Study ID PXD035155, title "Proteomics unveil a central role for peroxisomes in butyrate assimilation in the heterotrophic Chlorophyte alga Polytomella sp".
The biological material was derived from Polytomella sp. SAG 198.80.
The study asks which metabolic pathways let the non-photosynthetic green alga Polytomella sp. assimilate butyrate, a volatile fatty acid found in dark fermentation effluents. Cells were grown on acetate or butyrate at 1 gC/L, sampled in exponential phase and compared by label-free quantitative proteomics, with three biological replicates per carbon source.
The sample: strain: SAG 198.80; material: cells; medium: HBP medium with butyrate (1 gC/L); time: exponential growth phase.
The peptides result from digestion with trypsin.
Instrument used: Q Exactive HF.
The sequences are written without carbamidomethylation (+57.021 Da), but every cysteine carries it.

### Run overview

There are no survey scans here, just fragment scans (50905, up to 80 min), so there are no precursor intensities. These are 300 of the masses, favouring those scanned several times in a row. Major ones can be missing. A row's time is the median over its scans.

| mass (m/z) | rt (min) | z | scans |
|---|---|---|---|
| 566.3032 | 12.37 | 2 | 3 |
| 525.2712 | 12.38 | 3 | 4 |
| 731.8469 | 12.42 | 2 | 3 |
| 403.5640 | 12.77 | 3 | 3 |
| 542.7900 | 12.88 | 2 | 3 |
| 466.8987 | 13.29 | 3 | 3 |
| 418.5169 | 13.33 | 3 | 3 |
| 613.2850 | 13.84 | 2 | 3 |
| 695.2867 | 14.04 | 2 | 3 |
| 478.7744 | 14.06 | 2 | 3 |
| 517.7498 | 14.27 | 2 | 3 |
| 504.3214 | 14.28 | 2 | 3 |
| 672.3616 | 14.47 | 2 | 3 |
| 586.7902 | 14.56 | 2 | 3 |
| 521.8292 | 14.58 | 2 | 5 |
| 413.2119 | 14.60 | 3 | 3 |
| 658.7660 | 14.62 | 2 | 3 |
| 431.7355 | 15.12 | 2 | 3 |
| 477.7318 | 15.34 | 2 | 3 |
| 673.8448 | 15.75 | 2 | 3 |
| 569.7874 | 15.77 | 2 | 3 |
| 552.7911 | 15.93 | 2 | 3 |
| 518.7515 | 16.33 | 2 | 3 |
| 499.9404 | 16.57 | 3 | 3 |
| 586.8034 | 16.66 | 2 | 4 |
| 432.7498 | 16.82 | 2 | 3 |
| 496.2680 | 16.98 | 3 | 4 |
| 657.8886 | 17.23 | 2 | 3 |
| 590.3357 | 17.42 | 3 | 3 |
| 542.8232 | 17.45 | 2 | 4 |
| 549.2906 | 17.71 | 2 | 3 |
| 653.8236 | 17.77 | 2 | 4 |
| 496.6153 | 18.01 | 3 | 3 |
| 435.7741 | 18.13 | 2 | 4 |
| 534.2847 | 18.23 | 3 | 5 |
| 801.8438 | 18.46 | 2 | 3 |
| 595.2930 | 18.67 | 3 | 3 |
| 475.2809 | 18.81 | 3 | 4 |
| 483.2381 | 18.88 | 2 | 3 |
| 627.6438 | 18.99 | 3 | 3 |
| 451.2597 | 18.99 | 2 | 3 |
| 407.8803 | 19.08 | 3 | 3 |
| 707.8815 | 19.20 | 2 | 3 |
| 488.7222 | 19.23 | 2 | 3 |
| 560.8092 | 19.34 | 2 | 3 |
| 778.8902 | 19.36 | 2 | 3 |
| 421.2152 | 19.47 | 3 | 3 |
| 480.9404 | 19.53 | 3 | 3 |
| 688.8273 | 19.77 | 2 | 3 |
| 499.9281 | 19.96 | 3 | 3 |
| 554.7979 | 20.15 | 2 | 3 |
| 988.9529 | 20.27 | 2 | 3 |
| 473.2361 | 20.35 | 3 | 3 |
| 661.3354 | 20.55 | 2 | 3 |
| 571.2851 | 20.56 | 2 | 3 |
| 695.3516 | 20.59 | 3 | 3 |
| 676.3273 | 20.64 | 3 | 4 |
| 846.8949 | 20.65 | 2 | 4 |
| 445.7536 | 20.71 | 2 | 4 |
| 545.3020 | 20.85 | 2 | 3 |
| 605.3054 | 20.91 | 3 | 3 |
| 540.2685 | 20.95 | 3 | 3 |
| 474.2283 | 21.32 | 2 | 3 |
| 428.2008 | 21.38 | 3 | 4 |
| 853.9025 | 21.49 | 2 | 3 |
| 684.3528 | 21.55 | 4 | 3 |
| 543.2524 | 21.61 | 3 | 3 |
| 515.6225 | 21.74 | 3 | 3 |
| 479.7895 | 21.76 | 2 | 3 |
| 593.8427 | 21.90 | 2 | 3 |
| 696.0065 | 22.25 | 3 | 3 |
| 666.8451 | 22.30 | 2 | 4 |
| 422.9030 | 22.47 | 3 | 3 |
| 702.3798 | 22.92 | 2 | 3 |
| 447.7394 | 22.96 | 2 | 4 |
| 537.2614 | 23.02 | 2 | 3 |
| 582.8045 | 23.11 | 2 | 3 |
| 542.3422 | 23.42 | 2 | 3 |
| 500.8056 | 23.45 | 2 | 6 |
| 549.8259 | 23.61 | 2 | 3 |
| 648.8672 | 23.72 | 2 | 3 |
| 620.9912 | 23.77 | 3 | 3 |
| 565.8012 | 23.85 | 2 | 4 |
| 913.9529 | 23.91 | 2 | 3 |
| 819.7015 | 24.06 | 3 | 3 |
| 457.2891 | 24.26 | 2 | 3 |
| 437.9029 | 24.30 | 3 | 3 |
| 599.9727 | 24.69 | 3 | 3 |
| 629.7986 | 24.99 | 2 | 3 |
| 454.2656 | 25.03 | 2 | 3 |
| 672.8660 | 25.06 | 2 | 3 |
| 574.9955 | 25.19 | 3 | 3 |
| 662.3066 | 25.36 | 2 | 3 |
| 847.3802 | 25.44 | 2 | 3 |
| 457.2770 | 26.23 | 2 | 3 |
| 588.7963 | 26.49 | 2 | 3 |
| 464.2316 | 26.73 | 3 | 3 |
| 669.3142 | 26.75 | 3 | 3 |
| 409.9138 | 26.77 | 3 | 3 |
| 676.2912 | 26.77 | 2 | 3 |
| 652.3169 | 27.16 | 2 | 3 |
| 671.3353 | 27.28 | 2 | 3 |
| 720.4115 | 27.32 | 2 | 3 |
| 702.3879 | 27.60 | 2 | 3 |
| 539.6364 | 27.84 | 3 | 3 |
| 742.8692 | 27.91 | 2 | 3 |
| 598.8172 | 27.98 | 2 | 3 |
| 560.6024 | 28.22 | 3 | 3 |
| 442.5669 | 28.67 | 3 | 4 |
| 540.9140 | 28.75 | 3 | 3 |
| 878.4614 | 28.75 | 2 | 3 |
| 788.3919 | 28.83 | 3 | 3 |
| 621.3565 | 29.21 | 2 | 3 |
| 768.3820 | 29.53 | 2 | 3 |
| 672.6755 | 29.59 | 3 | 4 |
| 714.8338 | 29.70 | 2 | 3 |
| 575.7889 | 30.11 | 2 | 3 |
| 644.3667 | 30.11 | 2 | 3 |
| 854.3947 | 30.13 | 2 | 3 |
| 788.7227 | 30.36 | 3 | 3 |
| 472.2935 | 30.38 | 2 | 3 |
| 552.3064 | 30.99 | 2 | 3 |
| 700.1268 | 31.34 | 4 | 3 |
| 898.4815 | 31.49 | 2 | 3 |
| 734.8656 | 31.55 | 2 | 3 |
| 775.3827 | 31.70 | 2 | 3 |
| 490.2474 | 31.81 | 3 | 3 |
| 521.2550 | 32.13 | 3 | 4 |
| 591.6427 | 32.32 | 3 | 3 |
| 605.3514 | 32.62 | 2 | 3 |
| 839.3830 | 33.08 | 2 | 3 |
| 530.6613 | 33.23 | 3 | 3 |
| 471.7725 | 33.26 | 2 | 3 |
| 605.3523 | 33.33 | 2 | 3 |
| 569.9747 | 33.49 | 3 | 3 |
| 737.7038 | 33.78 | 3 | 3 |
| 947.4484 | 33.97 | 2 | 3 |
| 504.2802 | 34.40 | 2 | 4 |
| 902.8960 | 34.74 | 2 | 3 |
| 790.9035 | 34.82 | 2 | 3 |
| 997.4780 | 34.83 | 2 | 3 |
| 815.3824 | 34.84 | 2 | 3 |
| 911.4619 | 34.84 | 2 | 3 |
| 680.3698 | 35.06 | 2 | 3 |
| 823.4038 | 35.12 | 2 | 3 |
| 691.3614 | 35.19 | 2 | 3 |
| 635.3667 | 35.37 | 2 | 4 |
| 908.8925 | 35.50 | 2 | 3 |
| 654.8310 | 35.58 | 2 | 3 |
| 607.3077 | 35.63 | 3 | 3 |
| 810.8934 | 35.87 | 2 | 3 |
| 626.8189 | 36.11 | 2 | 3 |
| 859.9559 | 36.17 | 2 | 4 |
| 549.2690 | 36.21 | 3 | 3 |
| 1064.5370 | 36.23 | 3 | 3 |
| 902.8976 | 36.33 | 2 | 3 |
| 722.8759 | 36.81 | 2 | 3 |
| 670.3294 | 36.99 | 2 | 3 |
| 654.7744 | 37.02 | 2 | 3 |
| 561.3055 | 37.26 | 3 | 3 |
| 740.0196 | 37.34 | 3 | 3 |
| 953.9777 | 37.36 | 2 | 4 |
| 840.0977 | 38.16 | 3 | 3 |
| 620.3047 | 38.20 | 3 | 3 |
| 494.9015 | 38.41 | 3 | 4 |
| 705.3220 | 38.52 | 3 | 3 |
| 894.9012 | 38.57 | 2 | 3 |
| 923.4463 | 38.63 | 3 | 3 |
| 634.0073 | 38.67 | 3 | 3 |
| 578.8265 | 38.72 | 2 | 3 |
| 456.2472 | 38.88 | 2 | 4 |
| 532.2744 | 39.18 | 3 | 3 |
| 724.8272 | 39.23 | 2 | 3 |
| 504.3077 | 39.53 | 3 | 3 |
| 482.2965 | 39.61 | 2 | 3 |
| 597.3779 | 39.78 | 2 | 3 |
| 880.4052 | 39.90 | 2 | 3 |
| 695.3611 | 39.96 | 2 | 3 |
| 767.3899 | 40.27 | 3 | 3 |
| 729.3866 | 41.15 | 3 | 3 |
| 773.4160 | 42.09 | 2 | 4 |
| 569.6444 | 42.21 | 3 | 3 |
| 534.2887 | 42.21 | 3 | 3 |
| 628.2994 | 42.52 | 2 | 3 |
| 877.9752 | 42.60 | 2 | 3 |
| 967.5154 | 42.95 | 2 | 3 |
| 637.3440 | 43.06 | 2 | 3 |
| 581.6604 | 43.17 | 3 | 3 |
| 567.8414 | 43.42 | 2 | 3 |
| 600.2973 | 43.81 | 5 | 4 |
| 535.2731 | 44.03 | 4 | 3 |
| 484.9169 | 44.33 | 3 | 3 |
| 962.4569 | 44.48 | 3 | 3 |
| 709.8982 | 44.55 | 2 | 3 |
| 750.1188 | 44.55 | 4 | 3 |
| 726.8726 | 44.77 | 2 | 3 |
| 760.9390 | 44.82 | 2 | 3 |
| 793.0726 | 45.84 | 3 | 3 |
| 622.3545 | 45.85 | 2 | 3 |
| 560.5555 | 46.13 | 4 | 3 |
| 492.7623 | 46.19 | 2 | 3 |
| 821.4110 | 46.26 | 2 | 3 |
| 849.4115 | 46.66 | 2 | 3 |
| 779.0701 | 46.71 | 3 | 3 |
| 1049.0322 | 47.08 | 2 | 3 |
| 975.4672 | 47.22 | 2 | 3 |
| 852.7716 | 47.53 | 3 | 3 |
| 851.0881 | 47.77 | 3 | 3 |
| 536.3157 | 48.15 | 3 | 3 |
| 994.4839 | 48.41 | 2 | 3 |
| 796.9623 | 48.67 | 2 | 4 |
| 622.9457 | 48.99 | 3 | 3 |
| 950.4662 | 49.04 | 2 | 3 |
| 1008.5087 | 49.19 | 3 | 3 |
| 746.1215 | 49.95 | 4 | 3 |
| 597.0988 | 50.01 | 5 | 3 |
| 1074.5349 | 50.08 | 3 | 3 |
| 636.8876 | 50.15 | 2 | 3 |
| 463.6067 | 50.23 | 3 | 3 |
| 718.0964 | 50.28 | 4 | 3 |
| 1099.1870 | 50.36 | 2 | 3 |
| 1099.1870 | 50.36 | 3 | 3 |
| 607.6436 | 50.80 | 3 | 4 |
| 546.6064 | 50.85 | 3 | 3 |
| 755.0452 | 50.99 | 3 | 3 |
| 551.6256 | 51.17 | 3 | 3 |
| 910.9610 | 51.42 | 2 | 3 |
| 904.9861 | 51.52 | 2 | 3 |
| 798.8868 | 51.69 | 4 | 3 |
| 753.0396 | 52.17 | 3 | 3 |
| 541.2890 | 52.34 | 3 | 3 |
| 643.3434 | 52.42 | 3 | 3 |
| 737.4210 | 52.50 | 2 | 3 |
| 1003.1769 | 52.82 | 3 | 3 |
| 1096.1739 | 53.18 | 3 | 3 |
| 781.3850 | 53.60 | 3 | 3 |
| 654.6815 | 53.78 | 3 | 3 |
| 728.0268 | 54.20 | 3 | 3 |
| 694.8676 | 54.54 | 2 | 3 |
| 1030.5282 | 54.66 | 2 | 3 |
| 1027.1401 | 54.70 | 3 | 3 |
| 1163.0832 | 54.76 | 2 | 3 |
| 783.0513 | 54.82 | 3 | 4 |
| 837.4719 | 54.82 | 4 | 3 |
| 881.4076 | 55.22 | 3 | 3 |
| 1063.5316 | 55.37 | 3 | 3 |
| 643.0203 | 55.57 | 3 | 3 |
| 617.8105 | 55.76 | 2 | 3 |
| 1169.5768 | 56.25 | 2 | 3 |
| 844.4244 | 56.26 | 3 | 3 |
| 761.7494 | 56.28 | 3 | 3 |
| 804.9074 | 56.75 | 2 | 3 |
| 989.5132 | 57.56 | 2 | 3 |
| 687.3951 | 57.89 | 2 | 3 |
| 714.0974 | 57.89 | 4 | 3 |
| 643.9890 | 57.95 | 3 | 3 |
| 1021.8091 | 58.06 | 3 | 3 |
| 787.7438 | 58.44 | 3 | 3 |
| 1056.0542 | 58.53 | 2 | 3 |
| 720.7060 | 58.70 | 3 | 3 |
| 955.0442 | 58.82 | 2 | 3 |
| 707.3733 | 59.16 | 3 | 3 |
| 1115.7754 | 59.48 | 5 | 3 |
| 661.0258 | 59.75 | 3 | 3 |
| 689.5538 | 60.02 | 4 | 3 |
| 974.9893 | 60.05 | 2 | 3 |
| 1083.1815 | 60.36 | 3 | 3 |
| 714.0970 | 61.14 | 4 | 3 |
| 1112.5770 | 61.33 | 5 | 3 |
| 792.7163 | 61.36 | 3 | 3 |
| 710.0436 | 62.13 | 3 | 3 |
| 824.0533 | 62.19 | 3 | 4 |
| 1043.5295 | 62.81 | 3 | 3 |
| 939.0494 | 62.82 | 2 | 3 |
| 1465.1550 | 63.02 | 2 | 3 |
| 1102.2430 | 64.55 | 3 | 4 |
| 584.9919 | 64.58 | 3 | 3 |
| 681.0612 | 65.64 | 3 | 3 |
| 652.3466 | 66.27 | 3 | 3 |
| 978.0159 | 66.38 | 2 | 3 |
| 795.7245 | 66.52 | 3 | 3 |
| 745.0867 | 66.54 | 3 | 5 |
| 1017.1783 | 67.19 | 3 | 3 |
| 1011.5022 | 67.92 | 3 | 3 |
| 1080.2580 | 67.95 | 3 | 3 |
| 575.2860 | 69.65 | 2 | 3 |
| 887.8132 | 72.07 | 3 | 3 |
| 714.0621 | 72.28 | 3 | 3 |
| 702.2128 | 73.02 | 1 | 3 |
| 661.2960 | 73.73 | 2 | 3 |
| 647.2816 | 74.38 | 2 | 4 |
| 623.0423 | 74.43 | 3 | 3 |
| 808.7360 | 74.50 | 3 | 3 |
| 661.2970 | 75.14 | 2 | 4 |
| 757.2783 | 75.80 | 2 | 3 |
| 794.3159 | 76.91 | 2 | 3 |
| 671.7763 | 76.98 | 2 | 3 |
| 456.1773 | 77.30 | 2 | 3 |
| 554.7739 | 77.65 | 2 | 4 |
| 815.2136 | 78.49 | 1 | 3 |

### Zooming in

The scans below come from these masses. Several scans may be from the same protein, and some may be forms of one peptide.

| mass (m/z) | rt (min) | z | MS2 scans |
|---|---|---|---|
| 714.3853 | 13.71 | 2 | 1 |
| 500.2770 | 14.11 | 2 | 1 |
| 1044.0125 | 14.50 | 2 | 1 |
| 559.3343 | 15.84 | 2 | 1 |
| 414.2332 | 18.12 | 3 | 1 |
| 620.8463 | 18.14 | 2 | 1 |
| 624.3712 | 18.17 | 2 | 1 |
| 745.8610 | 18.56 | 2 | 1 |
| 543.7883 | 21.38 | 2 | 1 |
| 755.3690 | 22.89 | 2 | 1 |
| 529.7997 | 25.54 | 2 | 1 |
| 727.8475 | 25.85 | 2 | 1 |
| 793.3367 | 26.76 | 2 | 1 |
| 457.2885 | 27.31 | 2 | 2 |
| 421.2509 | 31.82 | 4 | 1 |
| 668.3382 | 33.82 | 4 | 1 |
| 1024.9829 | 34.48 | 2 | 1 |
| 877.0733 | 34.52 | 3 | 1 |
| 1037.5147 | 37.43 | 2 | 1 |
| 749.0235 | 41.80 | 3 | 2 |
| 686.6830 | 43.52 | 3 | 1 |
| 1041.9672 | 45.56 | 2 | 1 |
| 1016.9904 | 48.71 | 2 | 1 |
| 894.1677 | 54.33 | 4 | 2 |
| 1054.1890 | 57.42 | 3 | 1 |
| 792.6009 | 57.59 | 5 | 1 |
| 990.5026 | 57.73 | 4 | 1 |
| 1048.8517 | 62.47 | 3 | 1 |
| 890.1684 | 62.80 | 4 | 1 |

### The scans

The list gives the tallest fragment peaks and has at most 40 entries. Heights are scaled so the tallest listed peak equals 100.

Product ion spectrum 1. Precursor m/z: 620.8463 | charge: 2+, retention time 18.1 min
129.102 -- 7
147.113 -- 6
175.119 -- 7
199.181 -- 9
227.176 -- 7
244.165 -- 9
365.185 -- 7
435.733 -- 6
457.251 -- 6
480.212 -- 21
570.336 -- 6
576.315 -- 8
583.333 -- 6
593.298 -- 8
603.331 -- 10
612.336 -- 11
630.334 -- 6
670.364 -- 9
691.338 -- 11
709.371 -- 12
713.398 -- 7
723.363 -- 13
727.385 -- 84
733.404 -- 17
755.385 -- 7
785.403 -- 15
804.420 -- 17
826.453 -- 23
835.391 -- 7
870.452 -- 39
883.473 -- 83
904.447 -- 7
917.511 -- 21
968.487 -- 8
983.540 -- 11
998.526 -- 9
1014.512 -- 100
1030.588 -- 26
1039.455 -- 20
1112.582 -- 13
ID: LLMGVGSGTHIR
P(correct): 99%
Annotated peaks: 175.119 [y1], 199.181 [a2], 227.176 [b2], 583.333 [y5], 612.336 [precursor-NH3++], 670.364 [y6], 709.371 [y7-H2O], 727.385 [y7], 826.453 [y8], 883.473 [y9], 1014.512 [y10]

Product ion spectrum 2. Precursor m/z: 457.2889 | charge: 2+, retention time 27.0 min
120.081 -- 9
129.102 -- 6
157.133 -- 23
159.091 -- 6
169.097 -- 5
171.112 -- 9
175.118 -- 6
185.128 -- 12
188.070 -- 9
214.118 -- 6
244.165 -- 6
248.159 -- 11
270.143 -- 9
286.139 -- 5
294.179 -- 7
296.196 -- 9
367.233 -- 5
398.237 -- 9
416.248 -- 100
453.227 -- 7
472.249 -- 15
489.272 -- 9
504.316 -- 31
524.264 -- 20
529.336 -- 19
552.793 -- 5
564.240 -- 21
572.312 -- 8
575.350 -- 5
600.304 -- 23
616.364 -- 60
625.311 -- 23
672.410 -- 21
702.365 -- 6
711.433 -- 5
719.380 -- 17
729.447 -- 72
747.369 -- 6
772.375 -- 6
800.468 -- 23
ID: ALLSLPATK
P(correct): 99%
Annotated peaks: 129.102 [y1-H2O], 157.133 [a2], 169.097 [internal PA], 185.128 [b2], 248.159 [y2], 270.143 [internal PAT], 367.233 [b4-H2O], 398.237 [y4-H2O], 416.248 [y4], 529.336 [y5], 616.364 [y6], 711.433 [y7-H2O], 729.447 [y7]
Likely co-fragmented peptide: IGAPAPLFK [z=2] - 171.112 [b2], 294.179 [y2], 504.316 [y4], 575.350 [y5], 672.410 [y6], 800.468 [y8]

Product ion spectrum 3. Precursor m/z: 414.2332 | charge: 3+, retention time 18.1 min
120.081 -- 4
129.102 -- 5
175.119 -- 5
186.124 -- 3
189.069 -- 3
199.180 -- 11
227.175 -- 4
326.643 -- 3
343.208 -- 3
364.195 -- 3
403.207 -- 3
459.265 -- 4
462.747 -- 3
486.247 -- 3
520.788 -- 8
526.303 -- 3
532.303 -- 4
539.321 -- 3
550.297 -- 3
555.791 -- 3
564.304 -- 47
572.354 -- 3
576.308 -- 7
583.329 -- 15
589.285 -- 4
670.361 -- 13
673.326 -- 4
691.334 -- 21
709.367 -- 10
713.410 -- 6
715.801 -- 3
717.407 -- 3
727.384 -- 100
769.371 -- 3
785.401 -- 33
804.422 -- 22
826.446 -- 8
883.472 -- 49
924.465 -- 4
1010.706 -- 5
The same neutral mass as scan 1, at another charge and at about the same time. The peaks in common include scan 1's b2, y1, y5, y6, y7, y8 and y9.
ID: LLMGVGSGTHIR
P(correct): 99%
Annotated peaks: 175.119 [y1], 189.069 [internal MG], 199.180 [a2], 227.175 [b2], 364.195 [y7++], 526.303 [y4], 555.791 [y11-NH3++], 564.304 [y11++], 583.329 [y5], 670.361 [y6], 709.367 [y7-H2O], 727.384 [y7], 826.446 [y8], 883.472 [y9]

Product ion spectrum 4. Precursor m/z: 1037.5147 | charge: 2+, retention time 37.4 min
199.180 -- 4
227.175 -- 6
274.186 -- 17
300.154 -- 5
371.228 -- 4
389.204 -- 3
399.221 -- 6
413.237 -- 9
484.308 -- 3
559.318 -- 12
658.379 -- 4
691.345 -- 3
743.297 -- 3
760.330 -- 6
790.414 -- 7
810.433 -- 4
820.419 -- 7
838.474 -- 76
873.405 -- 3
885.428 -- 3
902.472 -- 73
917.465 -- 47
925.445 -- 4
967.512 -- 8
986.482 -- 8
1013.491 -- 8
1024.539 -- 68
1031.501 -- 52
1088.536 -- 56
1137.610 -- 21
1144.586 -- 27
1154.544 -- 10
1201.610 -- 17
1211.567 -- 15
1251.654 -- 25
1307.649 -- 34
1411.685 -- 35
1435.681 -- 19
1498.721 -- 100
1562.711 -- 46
ID: ILADVSCNLGEPM[+15.9949]VGIDVR
P(correct): 99%
Annotated peaks: 199.180 [a2], 227.175 [b2], 274.186 [y2], 300.154 [internal LAD], 389.204 [y3], 399.221 [internal LADV], 413.237 [b4], 559.318 [y5], 658.379 [y6], 838.474 [y8-CH4SO], 873.405 [b8], 885.428 [y8-NH3], 902.472 [y8], 967.512 [y9-CH4SO], 986.482 [b9], 1013.491 [y9-H2O], 1024.539 [y10-CH4SO], 1031.501 [y9], 1088.536 [y10], 1137.610 [y11-CH4SO], 1154.544 [b11-H2O], 1201.610 [y11], 1251.654 [y12-CH4SO], 1411.685 [y13-CH4SO], 1498.721 [y14-CH4SO], 1562.711 [y14]

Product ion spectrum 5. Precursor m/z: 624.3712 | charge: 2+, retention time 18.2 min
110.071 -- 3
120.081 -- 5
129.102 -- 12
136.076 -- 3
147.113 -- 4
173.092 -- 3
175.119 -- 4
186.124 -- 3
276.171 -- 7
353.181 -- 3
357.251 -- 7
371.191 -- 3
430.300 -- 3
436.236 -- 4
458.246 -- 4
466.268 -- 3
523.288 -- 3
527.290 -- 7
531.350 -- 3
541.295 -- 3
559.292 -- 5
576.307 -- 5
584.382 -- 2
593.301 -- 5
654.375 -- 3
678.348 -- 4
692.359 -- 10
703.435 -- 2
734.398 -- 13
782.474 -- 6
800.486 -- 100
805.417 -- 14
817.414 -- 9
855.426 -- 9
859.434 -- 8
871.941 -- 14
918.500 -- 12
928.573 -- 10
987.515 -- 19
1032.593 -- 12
ID: TAFKPTATIGIK
P(correct): 99%
Annotated peaks: 120.081 [immonium F], 129.102 [y1-H2O], 147.113 [y1], 173.092 [b2], 276.171 [internal FK], 371.191 [internal PTAT], 430.300 [y4], 466.268 [b9++], 531.350 [y5], 541.295 [internal PTATIG], 584.382 [y6-H2O], 703.435 [y7], 782.474 [y8-H2O], 800.486 [y8], 928.573 [y9]

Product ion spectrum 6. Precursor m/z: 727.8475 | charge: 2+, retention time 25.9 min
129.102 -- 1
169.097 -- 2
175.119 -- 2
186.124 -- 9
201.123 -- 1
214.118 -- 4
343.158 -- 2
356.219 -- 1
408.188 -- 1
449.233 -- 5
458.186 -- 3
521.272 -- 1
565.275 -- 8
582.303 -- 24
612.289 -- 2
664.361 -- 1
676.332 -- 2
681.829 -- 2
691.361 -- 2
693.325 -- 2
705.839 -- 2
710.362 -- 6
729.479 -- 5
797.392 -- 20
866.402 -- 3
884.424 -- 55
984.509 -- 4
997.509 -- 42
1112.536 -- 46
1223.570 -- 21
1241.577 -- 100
ID: NVEDLSSQPFYR
P(correct): 99%
Annotated peaks: 175.119 [y1], 186.124 [a2], 201.123 [internal LS], 214.118 [b2], 343.158 [b3], 408.188 [internal PFY], 458.186 [b4], 565.275 [y4-NH3], 582.303 [y4], 612.289 [y10-H2O++], 710.362 [y5], 797.392 [y6], 884.424 [y7], 997.509 [y8], 1112.536 [y9], 1223.570 [y10-H2O], 1241.577 [y10]

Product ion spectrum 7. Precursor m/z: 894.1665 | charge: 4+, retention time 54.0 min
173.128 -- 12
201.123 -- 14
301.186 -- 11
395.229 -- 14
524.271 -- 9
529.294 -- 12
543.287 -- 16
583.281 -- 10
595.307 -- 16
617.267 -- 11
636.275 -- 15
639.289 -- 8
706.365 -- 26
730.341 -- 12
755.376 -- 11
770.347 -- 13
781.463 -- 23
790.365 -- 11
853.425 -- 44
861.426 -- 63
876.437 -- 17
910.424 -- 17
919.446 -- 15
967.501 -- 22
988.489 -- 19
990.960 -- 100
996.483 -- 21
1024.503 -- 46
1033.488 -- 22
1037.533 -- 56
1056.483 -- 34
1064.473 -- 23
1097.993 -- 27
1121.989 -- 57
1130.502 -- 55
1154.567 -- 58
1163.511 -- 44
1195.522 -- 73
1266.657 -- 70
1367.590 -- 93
ID: SLIGANSVVEDVM[+15.9949]MMGSDFYEKEEDRPNLPGK
P(correct): 65%
Alternatives: SLIGANSVVEDVMM[+15.9949]MGSDFYEKEEDRPNLPGK, probability 15%; SLIGANSVVEDVMMM[+15.9949]GSDFYEKEEDRPNLPGK, probability 5%
Positional isomers that this scan does not fully resolve.
Annotated peaks (top candidate): 173.128 [a2], 201.123 [b2], 301.186 [y3], 706.365 [y12++], 781.463 [y7], 861.426 [y14++], 910.424 [y15-NH3++], 990.960 [y17++], 1056.483 [y18++], 1121.989 [y19++], 1154.567 [y10], 1195.522 [y20++]

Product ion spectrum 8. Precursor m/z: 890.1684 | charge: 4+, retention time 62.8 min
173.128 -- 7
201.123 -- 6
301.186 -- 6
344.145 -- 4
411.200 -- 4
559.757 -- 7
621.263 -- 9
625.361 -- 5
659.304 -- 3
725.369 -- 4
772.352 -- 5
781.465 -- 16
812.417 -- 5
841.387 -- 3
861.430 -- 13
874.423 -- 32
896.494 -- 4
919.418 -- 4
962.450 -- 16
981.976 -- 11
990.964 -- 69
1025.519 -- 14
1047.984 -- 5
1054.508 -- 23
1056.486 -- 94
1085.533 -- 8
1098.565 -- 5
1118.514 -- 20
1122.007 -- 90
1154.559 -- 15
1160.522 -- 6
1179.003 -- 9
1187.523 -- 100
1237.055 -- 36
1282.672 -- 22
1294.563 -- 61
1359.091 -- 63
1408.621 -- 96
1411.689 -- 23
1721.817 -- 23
ID: SLIGANSVVEDVMMMGSDFYEKEEDRPNLPGK
P(correct): 99%
Annotated peaks: 173.128 [a2], 201.123 [b2], 301.186 [y3], 344.145 [internal VED], 625.361 [y6], 725.369 [b8-NH3], 781.465 [y7], 861.430 [y14++], 896.494 [y8], 962.450 [y16++], 981.976 [y17-H2O++], 990.964 [y17++], 1025.519 [y9], 1047.984 [y18-NH3++], 1056.486 [y18++], 1085.533 [b11], 1122.007 [y19++], 1154.559 [y10], 1179.003 [y20-NH3++], 1187.523 [y20++], 1237.055 [y21++], 1282.672 [y11], 1294.563 [y22++], 1359.091 [y23++], 1408.621 [y24++], 1721.817 [b17]

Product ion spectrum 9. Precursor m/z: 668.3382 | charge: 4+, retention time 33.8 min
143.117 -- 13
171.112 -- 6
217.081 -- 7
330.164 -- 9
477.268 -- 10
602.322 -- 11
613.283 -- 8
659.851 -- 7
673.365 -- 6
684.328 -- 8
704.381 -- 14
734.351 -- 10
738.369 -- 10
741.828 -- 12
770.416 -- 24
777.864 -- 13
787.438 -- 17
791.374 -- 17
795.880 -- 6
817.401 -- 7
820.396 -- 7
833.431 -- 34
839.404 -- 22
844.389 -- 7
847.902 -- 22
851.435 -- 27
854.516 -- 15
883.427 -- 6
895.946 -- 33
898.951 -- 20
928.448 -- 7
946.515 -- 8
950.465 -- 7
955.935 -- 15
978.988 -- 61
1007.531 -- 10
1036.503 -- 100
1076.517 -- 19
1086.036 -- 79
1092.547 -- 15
ID: AVTDIVDGGRPTHEEFLENLSTAAK
P(correct): 90%
Annotated peaks: 143.117 [a2], 171.112 [b2], 217.081 [internal TD], 330.164 [internal TDI], 477.268 [y5], 833.431 [y8], 946.515 [y9], 978.988 [y18++], 1036.503 [y19++], 1086.036 [y20++]

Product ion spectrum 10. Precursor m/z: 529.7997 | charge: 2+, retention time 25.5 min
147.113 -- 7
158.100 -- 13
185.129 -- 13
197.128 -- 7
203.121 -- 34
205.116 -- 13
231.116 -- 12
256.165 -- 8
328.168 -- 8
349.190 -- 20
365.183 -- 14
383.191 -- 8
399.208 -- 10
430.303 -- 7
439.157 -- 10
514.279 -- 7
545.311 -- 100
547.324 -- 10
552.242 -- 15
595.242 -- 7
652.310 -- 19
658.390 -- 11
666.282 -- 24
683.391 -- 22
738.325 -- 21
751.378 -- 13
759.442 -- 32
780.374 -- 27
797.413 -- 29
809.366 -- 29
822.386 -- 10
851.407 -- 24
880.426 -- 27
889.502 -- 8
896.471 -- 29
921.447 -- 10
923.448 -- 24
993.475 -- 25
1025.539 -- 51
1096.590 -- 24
ID: EAVTIPVMAK
P(correct): 99%
Annotated peaks: 147.113 [y1], 328.168 [internal PVM], 349.190 [y3], 383.191 [b4-H2O], 399.208 [internal PVMA], 545.311 [y5], 658.390 [y6], 759.442 [y7]

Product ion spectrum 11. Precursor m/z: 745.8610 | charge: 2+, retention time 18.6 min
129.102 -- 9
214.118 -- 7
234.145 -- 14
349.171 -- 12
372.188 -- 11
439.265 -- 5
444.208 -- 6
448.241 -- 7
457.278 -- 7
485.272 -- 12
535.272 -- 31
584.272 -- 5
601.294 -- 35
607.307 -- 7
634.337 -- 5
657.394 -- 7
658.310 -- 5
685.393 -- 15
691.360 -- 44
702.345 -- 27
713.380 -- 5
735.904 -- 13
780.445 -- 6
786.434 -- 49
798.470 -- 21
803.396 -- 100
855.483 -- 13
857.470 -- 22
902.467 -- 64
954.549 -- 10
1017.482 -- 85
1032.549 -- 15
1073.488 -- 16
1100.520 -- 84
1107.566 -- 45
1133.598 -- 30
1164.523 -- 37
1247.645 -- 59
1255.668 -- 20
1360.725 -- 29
ID: GGVIM[+15.9949]DVTTPEEAR
P(correct): 99%
Annotated peaks: 214.118 [b3], 584.272 [y5-NH3], 601.294 [y5], 702.345 [y6], 803.396 [y7], 902.467 [y8], 1017.482 [y9], 1100.520 [y10-CH4SO], 1164.523 [y10]

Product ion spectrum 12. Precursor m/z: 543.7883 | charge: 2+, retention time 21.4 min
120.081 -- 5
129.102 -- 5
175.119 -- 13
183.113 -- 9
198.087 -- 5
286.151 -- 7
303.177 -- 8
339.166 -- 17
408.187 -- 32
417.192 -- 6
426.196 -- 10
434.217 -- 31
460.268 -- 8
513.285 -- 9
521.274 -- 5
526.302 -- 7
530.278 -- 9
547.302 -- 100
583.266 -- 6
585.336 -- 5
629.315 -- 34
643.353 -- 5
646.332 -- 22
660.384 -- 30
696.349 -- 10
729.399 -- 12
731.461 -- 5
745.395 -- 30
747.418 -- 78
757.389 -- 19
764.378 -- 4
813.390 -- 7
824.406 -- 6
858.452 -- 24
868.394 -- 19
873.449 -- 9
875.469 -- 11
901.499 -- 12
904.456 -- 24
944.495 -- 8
ID: AAAQVADVWR
P(correct): 99%
Annotated peaks: 175.119 [y1], 460.268 [y3], 646.332 [y5], 745.395 [y6], 873.449 [y7], 944.495 [y8]

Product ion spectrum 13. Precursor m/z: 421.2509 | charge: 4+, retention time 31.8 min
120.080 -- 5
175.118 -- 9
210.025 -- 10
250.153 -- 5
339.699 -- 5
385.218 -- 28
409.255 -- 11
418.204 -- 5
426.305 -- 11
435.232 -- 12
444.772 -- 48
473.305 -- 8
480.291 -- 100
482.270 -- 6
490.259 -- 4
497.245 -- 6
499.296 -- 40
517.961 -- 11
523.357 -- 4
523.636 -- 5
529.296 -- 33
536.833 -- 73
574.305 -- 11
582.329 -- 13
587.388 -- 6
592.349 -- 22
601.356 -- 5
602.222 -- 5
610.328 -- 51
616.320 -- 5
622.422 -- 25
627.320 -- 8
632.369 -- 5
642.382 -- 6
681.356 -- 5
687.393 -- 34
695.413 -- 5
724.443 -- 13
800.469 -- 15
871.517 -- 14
ID: IRDPQLAALLRPYR
P(correct): 99%
Annotated peaks: 175.118 [y1], 385.218 [b3], 409.255 [y6++], 418.204 [y3-NH3], 435.232 [y3], 444.772 [y7++], 480.291 [y8++], 482.270 [b4], 497.245 [internal RDPQ], 523.636 [y13+++], 536.833 [y9++], 574.305 [y4-NH3], 582.329 [a5], 592.349 [y10-NH3++], 610.328 [b5], 687.393 [y5-NH3], 800.469 [y6-NH3], 871.517 [y7-NH3]

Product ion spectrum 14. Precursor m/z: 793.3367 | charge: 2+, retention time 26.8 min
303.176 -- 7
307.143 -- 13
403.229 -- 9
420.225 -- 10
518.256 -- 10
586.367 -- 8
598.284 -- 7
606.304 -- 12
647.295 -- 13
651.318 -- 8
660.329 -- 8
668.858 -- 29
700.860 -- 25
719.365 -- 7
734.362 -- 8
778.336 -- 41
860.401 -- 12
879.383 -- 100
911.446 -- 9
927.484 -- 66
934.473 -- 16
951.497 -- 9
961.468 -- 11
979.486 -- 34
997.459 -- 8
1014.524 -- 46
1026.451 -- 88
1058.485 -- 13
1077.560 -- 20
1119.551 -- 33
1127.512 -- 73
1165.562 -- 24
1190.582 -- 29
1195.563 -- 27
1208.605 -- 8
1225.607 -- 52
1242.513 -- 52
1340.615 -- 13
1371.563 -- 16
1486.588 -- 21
ID: VDEDTFTMEDVER
P(correct): 99%
Annotated peaks: 403.229 [y3], 518.256 [y4], 647.295 [y5], 778.336 [y6], 879.383 [y7], 1026.451 [y8], 1127.512 [y9], 1242.513 [y10], 1371.563 [y11], 1486.588 [y12]

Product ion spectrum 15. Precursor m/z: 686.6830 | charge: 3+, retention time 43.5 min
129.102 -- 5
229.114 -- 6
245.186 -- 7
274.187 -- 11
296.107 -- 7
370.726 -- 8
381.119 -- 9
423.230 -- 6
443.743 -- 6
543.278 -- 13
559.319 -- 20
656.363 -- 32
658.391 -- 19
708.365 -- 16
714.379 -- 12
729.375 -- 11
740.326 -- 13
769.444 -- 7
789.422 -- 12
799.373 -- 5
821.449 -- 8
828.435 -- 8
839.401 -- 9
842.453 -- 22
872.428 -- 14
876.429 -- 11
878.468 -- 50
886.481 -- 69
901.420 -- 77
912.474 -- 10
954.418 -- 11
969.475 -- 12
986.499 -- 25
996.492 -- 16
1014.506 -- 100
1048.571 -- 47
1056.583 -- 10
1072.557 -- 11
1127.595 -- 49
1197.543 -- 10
Relative to scan 4, this peptide measures about 15.99 Da lighter. The peaks in common include scan 4's b9, y2, y5 and y6. Moved by the same mass: that scan's y8 to 886.481, y10 to 1072.557.
ID: ILADVSCNLGEPMVGIDVR
P(correct): 90%
Annotated peaks: 274.187 [y2], 443.743 [y8++], 559.319 [y5], 658.391 [y6], 789.422 [y7], 886.481 [y8], 969.475 [b9-NH3], 986.499 [b9], 1072.557 [y10]

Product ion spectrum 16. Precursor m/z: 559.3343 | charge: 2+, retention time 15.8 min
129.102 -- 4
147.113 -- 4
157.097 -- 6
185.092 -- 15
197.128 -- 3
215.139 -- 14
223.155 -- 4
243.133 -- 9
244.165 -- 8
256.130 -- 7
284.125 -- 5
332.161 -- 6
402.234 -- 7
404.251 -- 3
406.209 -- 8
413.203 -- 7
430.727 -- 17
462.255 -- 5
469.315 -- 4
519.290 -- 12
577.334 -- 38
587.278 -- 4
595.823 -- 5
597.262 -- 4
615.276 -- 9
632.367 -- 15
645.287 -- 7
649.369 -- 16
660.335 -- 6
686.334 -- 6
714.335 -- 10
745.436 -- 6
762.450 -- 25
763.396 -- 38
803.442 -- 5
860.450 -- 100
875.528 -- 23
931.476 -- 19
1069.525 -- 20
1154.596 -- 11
ID: ELLINKYPK
P(correct): 99%
Annotated peaks: 129.102 [y1-H2O], 147.113 [y1], 215.139 [a2], 243.133 [b2], 244.165 [y2], 406.209 [internal NKY], 469.315 [internal LINK], 519.290 [internal INKY], 649.369 [y5], 762.450 [y6], 875.528 [y7]

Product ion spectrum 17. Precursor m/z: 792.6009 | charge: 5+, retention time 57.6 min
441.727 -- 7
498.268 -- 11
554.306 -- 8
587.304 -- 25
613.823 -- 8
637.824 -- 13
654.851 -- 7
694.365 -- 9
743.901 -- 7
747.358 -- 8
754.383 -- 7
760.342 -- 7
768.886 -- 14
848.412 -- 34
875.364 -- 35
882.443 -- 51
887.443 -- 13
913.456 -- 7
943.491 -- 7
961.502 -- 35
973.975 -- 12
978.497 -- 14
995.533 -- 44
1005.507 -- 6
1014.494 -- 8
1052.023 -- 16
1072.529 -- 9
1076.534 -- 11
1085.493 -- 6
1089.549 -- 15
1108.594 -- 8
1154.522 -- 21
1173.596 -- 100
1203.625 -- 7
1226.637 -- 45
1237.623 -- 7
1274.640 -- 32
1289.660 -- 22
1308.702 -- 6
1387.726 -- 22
ID: IGHFVEAQILEALDVDYVDESEVLTPADEIHHINK
P(correct): 90%
Annotated peaks: 441.727 [b8++], 498.268 [b9++], 554.306 [b5], 587.304 [y10++], 637.824 [y11++], 654.851 [b12++], 694.365 [y12++], 743.901 [y13++], 754.383 [b7], 882.443 [b8], 973.975 [y17++], 978.497 [b9-NH3], 995.533 [b9], 1005.507 [y8], 1014.494 [y18-H2O++], 1076.534 [y9], 1108.594 [b10], 1173.596 [y10], 1274.640 [y11], 1308.702 [b12], 1387.726 [y12]

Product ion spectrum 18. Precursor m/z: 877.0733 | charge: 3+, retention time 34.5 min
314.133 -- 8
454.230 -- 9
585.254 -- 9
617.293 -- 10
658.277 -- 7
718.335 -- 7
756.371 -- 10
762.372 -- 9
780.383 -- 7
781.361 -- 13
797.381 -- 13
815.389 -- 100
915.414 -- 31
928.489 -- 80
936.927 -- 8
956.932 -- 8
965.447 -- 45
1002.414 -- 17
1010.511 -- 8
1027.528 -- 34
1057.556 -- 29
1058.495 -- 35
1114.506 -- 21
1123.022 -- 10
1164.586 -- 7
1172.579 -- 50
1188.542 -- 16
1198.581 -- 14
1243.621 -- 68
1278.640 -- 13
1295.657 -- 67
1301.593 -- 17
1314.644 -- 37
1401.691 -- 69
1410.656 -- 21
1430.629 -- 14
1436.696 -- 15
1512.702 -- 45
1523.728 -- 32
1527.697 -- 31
ID: WTPESVGDYASGTNHVLPTYGYSK
P(correct): 99%
Annotated peaks: 314.133 [internal PES], 454.230 [y4], 617.293 [y5], 718.335 [y6], 762.372 [y14++], 781.361 [y22+++], 797.381 [y7-H2O], 815.389 [y7], 928.489 [y8], 936.927 [y17++], 956.932 [y18-NH3++], 965.447 [y18++], 1010.511 [y9-NH3], 1027.528 [y9], 1058.495 [y20++], 1114.506 [y21-NH3++], 1123.022 [y21++], 1164.586 [y10], 1278.640 [y11], 1436.696 [y13], 1523.728 [y14]

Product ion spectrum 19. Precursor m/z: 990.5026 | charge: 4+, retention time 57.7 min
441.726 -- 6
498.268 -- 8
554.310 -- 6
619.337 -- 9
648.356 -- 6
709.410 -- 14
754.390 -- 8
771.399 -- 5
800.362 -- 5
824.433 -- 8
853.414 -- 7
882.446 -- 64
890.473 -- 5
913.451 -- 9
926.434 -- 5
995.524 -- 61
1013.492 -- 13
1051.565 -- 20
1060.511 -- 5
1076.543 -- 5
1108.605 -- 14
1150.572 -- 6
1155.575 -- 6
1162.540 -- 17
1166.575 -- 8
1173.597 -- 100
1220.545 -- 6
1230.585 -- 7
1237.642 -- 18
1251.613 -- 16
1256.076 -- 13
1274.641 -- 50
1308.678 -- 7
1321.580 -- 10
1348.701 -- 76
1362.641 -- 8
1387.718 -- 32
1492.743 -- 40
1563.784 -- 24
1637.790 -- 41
Same neutral mass as scan 17, at another charge and at about the same time. The peaks in common include that scan's b9, b9++, b10, b12, y9, y10, y11 and y12.
ID: IGHFVEAQILEALDVDYVDESEVLTPADEIHHINK
P(correct): 90%
Annotated peaks: 441.726 [b8++], 498.268 [b9++], 554.310 [b5], 619.337 [b11++], 648.356 [y5], 754.390 [b7], 882.446 [b8], 890.473 [y7], 995.524 [b9], 1076.543 [y9], 1108.605 [b10], 1155.575 [y10-H2O], 1162.540 [y20++], 1173.597 [y10], 1237.642 [b11], 1274.641 [y11], 1308.678 [b12], 1387.718 [y12]

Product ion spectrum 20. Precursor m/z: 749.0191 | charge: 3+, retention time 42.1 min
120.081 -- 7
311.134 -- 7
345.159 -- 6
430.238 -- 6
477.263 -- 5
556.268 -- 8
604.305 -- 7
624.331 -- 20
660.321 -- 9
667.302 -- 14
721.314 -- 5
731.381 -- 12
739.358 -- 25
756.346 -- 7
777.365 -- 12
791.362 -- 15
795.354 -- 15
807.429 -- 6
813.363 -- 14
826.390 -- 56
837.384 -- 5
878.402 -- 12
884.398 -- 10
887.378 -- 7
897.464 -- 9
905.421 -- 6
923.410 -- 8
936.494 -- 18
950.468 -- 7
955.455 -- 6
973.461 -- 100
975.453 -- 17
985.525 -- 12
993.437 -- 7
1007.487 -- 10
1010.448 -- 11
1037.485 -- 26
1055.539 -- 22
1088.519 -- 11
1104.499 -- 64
ID: EAQLNEAGAGSIMFSDFGTTAK
P(correct): 90%
Annotated peaks: 120.081 [immonium F], 311.134 [b3-H2O], 477.263 [y5], 556.268 [b5], 624.331 [y6], 667.302 [b6-H2O], 739.358 [y7], 756.346 [b7], 795.354 [b8-H2O], 813.363 [b8], 826.390 [y8], 884.398 [b9], 923.410 [b10-H2O], 955.455 [y9-H2O], 973.461 [y9], 1010.448 [b11-H2O], 1104.499 [y10]

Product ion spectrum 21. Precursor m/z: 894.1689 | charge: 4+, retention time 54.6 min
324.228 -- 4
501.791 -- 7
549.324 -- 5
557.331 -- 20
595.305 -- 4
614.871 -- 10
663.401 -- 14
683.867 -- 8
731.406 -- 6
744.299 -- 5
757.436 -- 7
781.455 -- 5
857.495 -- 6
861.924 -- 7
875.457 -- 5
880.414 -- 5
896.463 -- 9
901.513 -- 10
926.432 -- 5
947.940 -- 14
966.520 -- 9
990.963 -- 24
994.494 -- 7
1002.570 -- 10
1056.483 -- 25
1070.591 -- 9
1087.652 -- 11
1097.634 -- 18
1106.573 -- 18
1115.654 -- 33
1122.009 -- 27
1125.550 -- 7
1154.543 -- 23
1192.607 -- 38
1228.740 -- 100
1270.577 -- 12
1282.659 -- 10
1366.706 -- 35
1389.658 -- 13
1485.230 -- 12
Relative to scan 8, the neutral mass is about 16.00 Da heavier. Recurring here: scan 8's y7, y11, y17++, y18++ and y19++.
ID: SLIGANSVVEDVM[+15.9949]MMGSDFYEKEEDRPNLPGK
P(correct): 55%
Alternatives: SLIGANSVVEDVMM[+15.9949]MGSDFYEKEEDRPNLPGK, probability 5%
Positional isomers that this scan does not fully resolve.
Annotated peaks (top candidate): 781.455 [y7], 990.963 [y17++], 1056.483 [y18++], 1122.009 [y19++], 1282.659 [y11]

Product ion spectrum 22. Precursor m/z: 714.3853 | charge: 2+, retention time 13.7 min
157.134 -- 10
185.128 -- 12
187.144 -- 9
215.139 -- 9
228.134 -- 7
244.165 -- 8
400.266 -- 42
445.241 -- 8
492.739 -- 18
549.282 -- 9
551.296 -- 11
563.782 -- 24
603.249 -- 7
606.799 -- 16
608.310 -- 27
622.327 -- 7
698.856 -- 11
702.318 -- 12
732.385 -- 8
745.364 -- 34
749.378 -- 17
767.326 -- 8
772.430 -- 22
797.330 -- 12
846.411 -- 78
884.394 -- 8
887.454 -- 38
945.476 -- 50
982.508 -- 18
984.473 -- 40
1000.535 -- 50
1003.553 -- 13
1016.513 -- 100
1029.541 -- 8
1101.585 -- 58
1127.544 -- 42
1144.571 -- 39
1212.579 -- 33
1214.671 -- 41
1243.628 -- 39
ID: AIVQAVTHYSNPK
P(correct): 99%
Annotated peaks: 157.134 [a2], 185.128 [b2], 228.134 [internal VQ], 244.165 [y2], 445.241 [y4], 563.782 [y10-H2O++], 608.310 [y5], 622.327 [y11++], 745.364 [y6], 846.411 [y7], 945.476 [y8], 1016.513 [y9], 1127.544 [y10-NH3], 1144.571 [y10], 1243.628 [y11]
Likely co-fragmented peptide: TLLTLDEKDPKR [z=2] - 215.139 [b2], 400.266 [y3], 772.430 [y6], 887.454 [y7], 1029.541 [b9], 1101.585 [y9], 1214.671 [y10]

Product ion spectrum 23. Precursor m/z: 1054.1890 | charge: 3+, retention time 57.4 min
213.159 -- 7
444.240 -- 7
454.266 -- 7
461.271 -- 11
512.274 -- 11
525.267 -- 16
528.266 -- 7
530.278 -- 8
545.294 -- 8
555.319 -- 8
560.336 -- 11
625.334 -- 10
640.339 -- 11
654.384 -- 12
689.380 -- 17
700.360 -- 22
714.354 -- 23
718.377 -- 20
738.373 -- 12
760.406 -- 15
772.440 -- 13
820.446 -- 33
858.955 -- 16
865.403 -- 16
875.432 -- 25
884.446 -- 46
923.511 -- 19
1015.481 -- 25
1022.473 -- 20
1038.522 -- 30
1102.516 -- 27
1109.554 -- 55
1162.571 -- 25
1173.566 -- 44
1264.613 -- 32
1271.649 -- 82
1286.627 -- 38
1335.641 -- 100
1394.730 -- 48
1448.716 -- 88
ID: VDTTILGVDPTTASENPYIASMGIYVM[+15.9949]SAK
P(correct): 60%
Annotated peaks: 512.274 [b5-H2O], 530.278 [b5], 714.354 [y6], 820.446 [y8-CH4SO], 884.446 [y8], 1015.481 [y9], 1038.522 [y10-CH4SO], 1102.516 [y10], 1109.554 [y11-CH4SO], 1173.566 [y11], 1286.627 [y12]

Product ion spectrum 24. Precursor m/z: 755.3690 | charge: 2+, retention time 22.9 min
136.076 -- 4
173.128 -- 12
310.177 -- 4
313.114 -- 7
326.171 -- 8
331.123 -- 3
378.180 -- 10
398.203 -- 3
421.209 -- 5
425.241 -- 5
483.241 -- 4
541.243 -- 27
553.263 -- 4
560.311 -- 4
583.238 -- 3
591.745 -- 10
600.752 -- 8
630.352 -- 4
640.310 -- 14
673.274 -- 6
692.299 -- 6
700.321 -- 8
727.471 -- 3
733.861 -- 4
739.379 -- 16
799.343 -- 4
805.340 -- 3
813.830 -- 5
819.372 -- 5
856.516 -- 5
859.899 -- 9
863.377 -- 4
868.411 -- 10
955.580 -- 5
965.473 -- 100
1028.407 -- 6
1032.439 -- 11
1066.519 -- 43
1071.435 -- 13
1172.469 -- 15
ID: ADGSITPEVVYCAK
P(correct): 99%
Annotated peaks: 136.076 [immonium Y], 313.114 [b4-H2O], 326.171 [internal PEV], 331.123 [b4], 378.180 [y3], 425.241 [internal PEVV], 483.241 [y8++], 541.243 [y4], 640.310 [y5], 739.379 [y6], 965.473 [y8], 1066.519 [y9]

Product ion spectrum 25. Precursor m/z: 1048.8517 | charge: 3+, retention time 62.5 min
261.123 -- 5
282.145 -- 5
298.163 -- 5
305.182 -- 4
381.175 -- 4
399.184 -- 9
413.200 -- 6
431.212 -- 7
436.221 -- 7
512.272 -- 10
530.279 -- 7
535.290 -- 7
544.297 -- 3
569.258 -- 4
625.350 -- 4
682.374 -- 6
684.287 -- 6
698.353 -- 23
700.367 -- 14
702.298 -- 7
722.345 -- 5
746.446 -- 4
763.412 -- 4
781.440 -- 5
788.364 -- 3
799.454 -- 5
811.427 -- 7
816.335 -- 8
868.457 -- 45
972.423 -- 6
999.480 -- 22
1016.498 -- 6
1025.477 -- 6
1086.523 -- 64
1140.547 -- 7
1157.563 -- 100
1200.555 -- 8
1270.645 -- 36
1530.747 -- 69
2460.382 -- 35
ID: VDTTILGVDPTTASENPYIASMGIYVMSAK
P(correct): 90%
Annotated peaks: 261.123 [internal PY], 305.182 [y3], 399.184 [b4-H2O], 413.200 [internal VDPT], 431.212 [internal DTTI], 436.221 [y4], 512.272 [b5-H2O], 530.279 [b5], 535.290 [y5], 625.350 [b6-H2O], 682.374 [b7-H2O], 698.353 [y6], 781.440 [b8-H2O], 799.454 [b8], 811.427 [y7], 868.457 [y8], 1086.523 [y10], 1140.547 [y11-NH3], 1157.563 [y11], 1270.645 [y12], 1530.747 [y14]

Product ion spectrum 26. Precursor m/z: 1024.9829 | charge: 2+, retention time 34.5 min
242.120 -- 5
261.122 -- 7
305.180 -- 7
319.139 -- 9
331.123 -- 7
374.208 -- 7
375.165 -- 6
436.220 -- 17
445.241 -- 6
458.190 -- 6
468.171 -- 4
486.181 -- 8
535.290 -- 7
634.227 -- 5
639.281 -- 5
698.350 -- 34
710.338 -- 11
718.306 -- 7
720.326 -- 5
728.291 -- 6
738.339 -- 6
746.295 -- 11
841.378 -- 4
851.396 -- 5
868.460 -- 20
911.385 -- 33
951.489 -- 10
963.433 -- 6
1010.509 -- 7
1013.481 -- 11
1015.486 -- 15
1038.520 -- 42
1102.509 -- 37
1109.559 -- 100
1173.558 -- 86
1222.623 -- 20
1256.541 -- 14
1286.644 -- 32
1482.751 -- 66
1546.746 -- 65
Relative to scan 25, this peptide measures about 1095.58 Da lighter. Shared peaks include that scan's y3, y4, y5, y6 and y8.
ID: TASENPYIASM[+15.9949]GIYVMSAK
P(correct): 99%
Annotated peaks: 261.122 [internal PY], 305.180 [y3], 331.123 [internal SEN], 374.208 [internal PYI], 375.165 [internal NPY], 436.220 [y4], 445.241 [internal PYIA], 486.181 [b5-NH3], 535.290 [y5], 698.350 [y6], 746.295 [b7-NH3], 868.460 [y8], 951.489 [y9-CH4SO], 1015.486 [y9], 1038.520 [y10-CH4SO], 1102.509 [y10], 1109.559 [y11-CH4SO], 1173.558 [y11], 1286.644 [y12], 1482.751 [y14-CH4SO], 1546.746 [y14]

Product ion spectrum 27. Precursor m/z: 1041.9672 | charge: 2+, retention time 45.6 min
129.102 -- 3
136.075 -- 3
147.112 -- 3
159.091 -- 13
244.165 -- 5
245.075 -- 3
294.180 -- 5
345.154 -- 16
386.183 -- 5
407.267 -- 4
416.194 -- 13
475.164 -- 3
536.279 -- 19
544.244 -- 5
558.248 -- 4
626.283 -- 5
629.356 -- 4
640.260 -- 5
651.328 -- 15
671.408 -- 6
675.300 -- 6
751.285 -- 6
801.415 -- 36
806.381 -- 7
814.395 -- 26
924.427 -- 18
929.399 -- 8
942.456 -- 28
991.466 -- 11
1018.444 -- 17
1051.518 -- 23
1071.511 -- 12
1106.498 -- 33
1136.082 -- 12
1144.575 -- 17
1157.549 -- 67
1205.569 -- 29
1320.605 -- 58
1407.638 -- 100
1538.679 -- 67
ID: SAWAQMSYSQQYDELFK at M+1
P(correct): 99%
Annotated peaks: 129.102 [y1-H2O], 136.075 [immonium Y], 147.112 [y1], 159.091 [immonium W], 245.075 [internal DE], 294.180 [y2], 345.154 [b3], 386.183 [internal WAQ], 407.267 [y3], 416.194 [b4], 544.244 [b5], 651.328 [y5], 814.395 [y6], 942.456 [y7], 1157.549 [y9], 1320.605 [y10], 1407.638 [y11], 1538.679 [y12]

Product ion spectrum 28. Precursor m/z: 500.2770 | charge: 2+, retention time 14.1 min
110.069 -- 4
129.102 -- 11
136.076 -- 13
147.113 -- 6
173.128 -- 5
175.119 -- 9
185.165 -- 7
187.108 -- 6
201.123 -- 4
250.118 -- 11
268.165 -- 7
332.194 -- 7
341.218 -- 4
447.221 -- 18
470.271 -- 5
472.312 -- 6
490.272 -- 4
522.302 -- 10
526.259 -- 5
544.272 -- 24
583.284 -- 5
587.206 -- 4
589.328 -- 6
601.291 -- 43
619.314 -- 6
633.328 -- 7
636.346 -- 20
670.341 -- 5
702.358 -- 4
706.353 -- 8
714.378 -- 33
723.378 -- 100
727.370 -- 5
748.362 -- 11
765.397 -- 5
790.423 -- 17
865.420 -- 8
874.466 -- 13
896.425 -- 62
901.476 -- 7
ID: unassigned

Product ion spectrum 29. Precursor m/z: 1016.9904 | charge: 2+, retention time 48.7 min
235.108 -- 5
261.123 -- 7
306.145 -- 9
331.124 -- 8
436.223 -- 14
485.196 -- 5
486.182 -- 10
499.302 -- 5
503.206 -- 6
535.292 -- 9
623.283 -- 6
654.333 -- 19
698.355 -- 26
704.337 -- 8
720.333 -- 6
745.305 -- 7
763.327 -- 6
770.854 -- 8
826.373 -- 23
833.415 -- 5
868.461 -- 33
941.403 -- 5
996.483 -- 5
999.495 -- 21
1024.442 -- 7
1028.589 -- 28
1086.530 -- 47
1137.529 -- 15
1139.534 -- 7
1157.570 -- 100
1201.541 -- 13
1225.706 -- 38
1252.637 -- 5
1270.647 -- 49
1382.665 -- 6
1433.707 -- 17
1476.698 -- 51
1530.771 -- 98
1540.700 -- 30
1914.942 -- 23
Relative to scan 26, this peptide measures about 15.98 Da lighter. Recurring here: scan 26's y4, y5, y6 and y8. Moved by the same mass: scan 26's y9 to 999.495, y10 to 1086.530, y11 to 1157.570, y12 to 1270.647, y14 to 1530.771.
ID: TASENPYIASMGIYVMSAK
P(correct): 99%
Annotated peaks: 261.123 [internal PY], 331.124 [internal SEN], 436.223 [y4], 485.196 [b5-H2O], 486.182 [b5-NH3], 503.206 [b5], 535.292 [y5], 698.355 [y6], 763.327 [b7], 868.461 [y8], 999.495 [y9], 1086.530 [y10], 1157.570 [y11], 1252.637 [y12-H2O], 1270.647 [y12], 1433.707 [y13], 1530.771 [y14]

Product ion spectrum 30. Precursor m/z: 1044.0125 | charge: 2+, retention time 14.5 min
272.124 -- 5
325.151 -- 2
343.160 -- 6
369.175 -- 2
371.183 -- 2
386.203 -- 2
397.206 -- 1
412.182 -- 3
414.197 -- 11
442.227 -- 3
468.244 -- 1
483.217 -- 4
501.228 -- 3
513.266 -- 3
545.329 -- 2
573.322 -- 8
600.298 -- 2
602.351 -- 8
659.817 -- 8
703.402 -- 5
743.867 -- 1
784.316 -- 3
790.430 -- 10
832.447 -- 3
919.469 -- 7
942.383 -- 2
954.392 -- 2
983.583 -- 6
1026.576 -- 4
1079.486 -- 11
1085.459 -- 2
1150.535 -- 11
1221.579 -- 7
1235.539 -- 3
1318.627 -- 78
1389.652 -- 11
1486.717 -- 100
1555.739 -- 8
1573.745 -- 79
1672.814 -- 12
ID: AAEAAVSPAPAACESTGPTISK at M+1
P(correct): 99%
Annotated peaks: 272.124 [b3], 325.151 [b4-H2O], 343.160 [b4], 386.203 [a5], 414.197 [b5], 513.266 [b6], 545.329 [y5], 600.298 [b7], 602.351 [y6], 659.817 [y13++], 703.402 [y7], 743.867 [y15++], 790.430 [y8], 919.469 [y9], 1150.535 [y11], 1221.579 [y12], 1318.627 [y13], 1389.652 [y14], 1486.717 [y15], 1555.739 [y16-H2O], 1573.745 [y16], 1672.814 [y17]

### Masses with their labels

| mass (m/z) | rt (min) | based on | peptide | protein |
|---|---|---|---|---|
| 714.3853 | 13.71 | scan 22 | AIVQAVTHYSNPK | pyridoxal 5'-phosphate synthase (glutamine hydrolyzing) (A0A7S0UN04) |
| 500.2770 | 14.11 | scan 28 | no label | - |
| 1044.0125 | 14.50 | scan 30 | AAEAAVSPAPAACESTGPTISK at M+1 | Fatty acid desaturase domain-containing protein (A0A7S0V2X9) |
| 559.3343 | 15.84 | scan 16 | ELLINKYPK | glucose-1-phosphate adenylyltransferase (A0A7S0VIW4) |
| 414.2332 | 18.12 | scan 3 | LLMGVGSGTHIR | glucose-1-phosphate adenylyltransferase (A0A7S0VIW4) |
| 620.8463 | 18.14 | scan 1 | LLMGVGSGTHIR | glucose-1-phosphate adenylyltransferase (A0A7S0VIW4) |
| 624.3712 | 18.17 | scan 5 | TAFKPTATIGIK | Chorismate synthase (A0A7S0VEP0) |
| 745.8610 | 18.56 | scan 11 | GGVIM[+15.9949]DVTTPEEAR | pyridoxal 5'-phosphate synthase (glutamine hydrolyzing) (A0A7S0UN04) |
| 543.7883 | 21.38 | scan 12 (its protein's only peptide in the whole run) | AAAQVADVWR | Uncharacterized protein (A0A7S0V7U5) (rests on one peptide) |
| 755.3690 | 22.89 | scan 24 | ADGSITPEVVYCAK | Histidinol dehydrogenase, chloroplastic (A0A7S0V3R9) |
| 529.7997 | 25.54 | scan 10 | EAVTIPVMAK | pyridoxal 5'-phosphate synthase (glutamine hydrolyzing) (A0A7S0UN04) |
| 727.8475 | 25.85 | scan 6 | NVEDLSSQPFYR | Fatty acid desaturase domain-containing protein (A0A7S0V2X9) |
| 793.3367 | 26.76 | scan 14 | VDEDTFTMEDVER | Chorismate synthase (A0A7S0VEP0) |
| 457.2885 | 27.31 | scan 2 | ALLSLPATK | Chorismate synthase (A0A7S0VEP0) |
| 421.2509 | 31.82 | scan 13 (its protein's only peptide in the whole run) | IRDPQLAALLRPYR | TNase-like domain-containing protein (A0A7S0YBY8) (rests on one peptide) |
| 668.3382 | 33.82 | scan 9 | AVTDIVDGGRPTHEEFLENLSTAAK | Nucleoside phosphorylase domain-containing protein (A0A7S0Y7R1) |
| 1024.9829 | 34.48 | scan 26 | TASENPYIASM[+15.9949]GIYVMSAK | glucose-1-phosphate adenylyltransferase (A0A7S0VIW4) |
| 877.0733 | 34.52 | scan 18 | WTPESVGDYASGTNHVLPTYGYSK | Histidinol dehydrogenase, chloroplastic (A0A7S0V3R9) |
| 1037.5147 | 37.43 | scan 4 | ILADVSCNLGEPM[+15.9949]VGIDVR | pyridoxal 5'-phosphate synthase (glutamine hydrolyzing) (A0A7S0UN04) |
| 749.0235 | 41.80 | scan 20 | EAQLNEAGAGSIMFSDFGTTAK | Fatty acid desaturase domain-containing protein (A0A7S0V2X9) |
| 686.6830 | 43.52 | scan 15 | ILADVSCNLGEPMVGIDVR | pyridoxal 5'-phosphate synthase (glutamine hydrolyzing) (A0A7S0UN04) |
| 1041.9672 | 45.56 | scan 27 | SAWAQMSYSQQYDELFK at M+1 | Fatty acid desaturase domain-containing protein (A0A7S0V2X9) |
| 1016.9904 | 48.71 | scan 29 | TASENPYIASMGIYVMSAK | glucose-1-phosphate adenylyltransferase (A0A7S0VIW4) |
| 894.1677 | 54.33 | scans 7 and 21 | SLIGANSVVEDVM[+15.9949]MMGSDFYEKEEDRPNLPGK (site uncertain) | glucose-1-phosphate adenylyltransferase (A0A7S0VIW4) |
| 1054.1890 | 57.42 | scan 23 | VDTTILGVDPTTASENPYIASMGIYVM[+15.9949]SAK (uncertain) | glucose-1-phosphate adenylyltransferase (A0A7S0VIW4), if the peptide is right |
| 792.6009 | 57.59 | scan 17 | IGHFVEAQILEALDVDYVDESEVLTPADEIHHINK | pyridoxal 5'-phosphate synthase (glutamine hydrolyzing) (A0A7S0UN04) |
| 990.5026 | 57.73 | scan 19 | IGHFVEAQILEALDVDYVDESEVLTPADEIHHINK | pyridoxal 5'-phosphate synthase (glutamine hydrolyzing) (A0A7S0UN04) |
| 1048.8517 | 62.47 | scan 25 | VDTTILGVDPTTASENPYIASMGIYVMSAK | glucose-1-phosphate adenylyltransferase (A0A7S0VIW4) |
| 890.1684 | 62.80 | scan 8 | SLIGANSVVEDVMMMGSDFYEKEEDRPNLPGK | glucose-1-phosphate adenylyltransferase (A0A7S0VIW4) |

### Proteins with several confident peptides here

- Scans 1, 3, 7, 8, 16, 25, 26 and 29: 5 peptides of glucose-1-phosphate adenylyltransferase (PPAR00522_LOCUS19355, A0A7S0VIW4, Polytomella parva). These scans cover residues 13-42, 46-54 and 159-202 of its 255 residues. Scans 21 and 23 may belong here too.
- Scans 2, 5 and 14: 3 peptides of Chorismate synthase (PPAR00522_LOCUS17488, A0A7S0VEP0, Polytomella parva). These scans cover residues 195-207, 265-273 and 328-339 of its 401 residues.
- Scans 4, 10, 11, 15, 17, 19 and 22: 5 peptides of pyridoxal 5'-phosphate synthase (glutamine hydrolyzing) (PPAR00522_LOCUS1067, A0A7S0UN04, Polytomella parva). These scans cover residues 22-35, 75-84, 87-121 and 253-284 of its 296 residues.
- Scans 6, 20, 27 and 30: 4 peptides of Fatty acid desaturase domain-containing protein (PPAR00522_LOCUS11977, A0A7S0V2X9, Polytomella parva). These scans cover residues 51-89, 104-125 and 264-275 of its 434 residues.
- Scans 18 and 24: 2 peptides of Histidinol dehydrogenase, chloroplastic (PPAR00522_LOCUS14327, A0A7S0V3R9, Polytomella parva). These scans cover residues 201-214 and 393-416 of its 473 residues.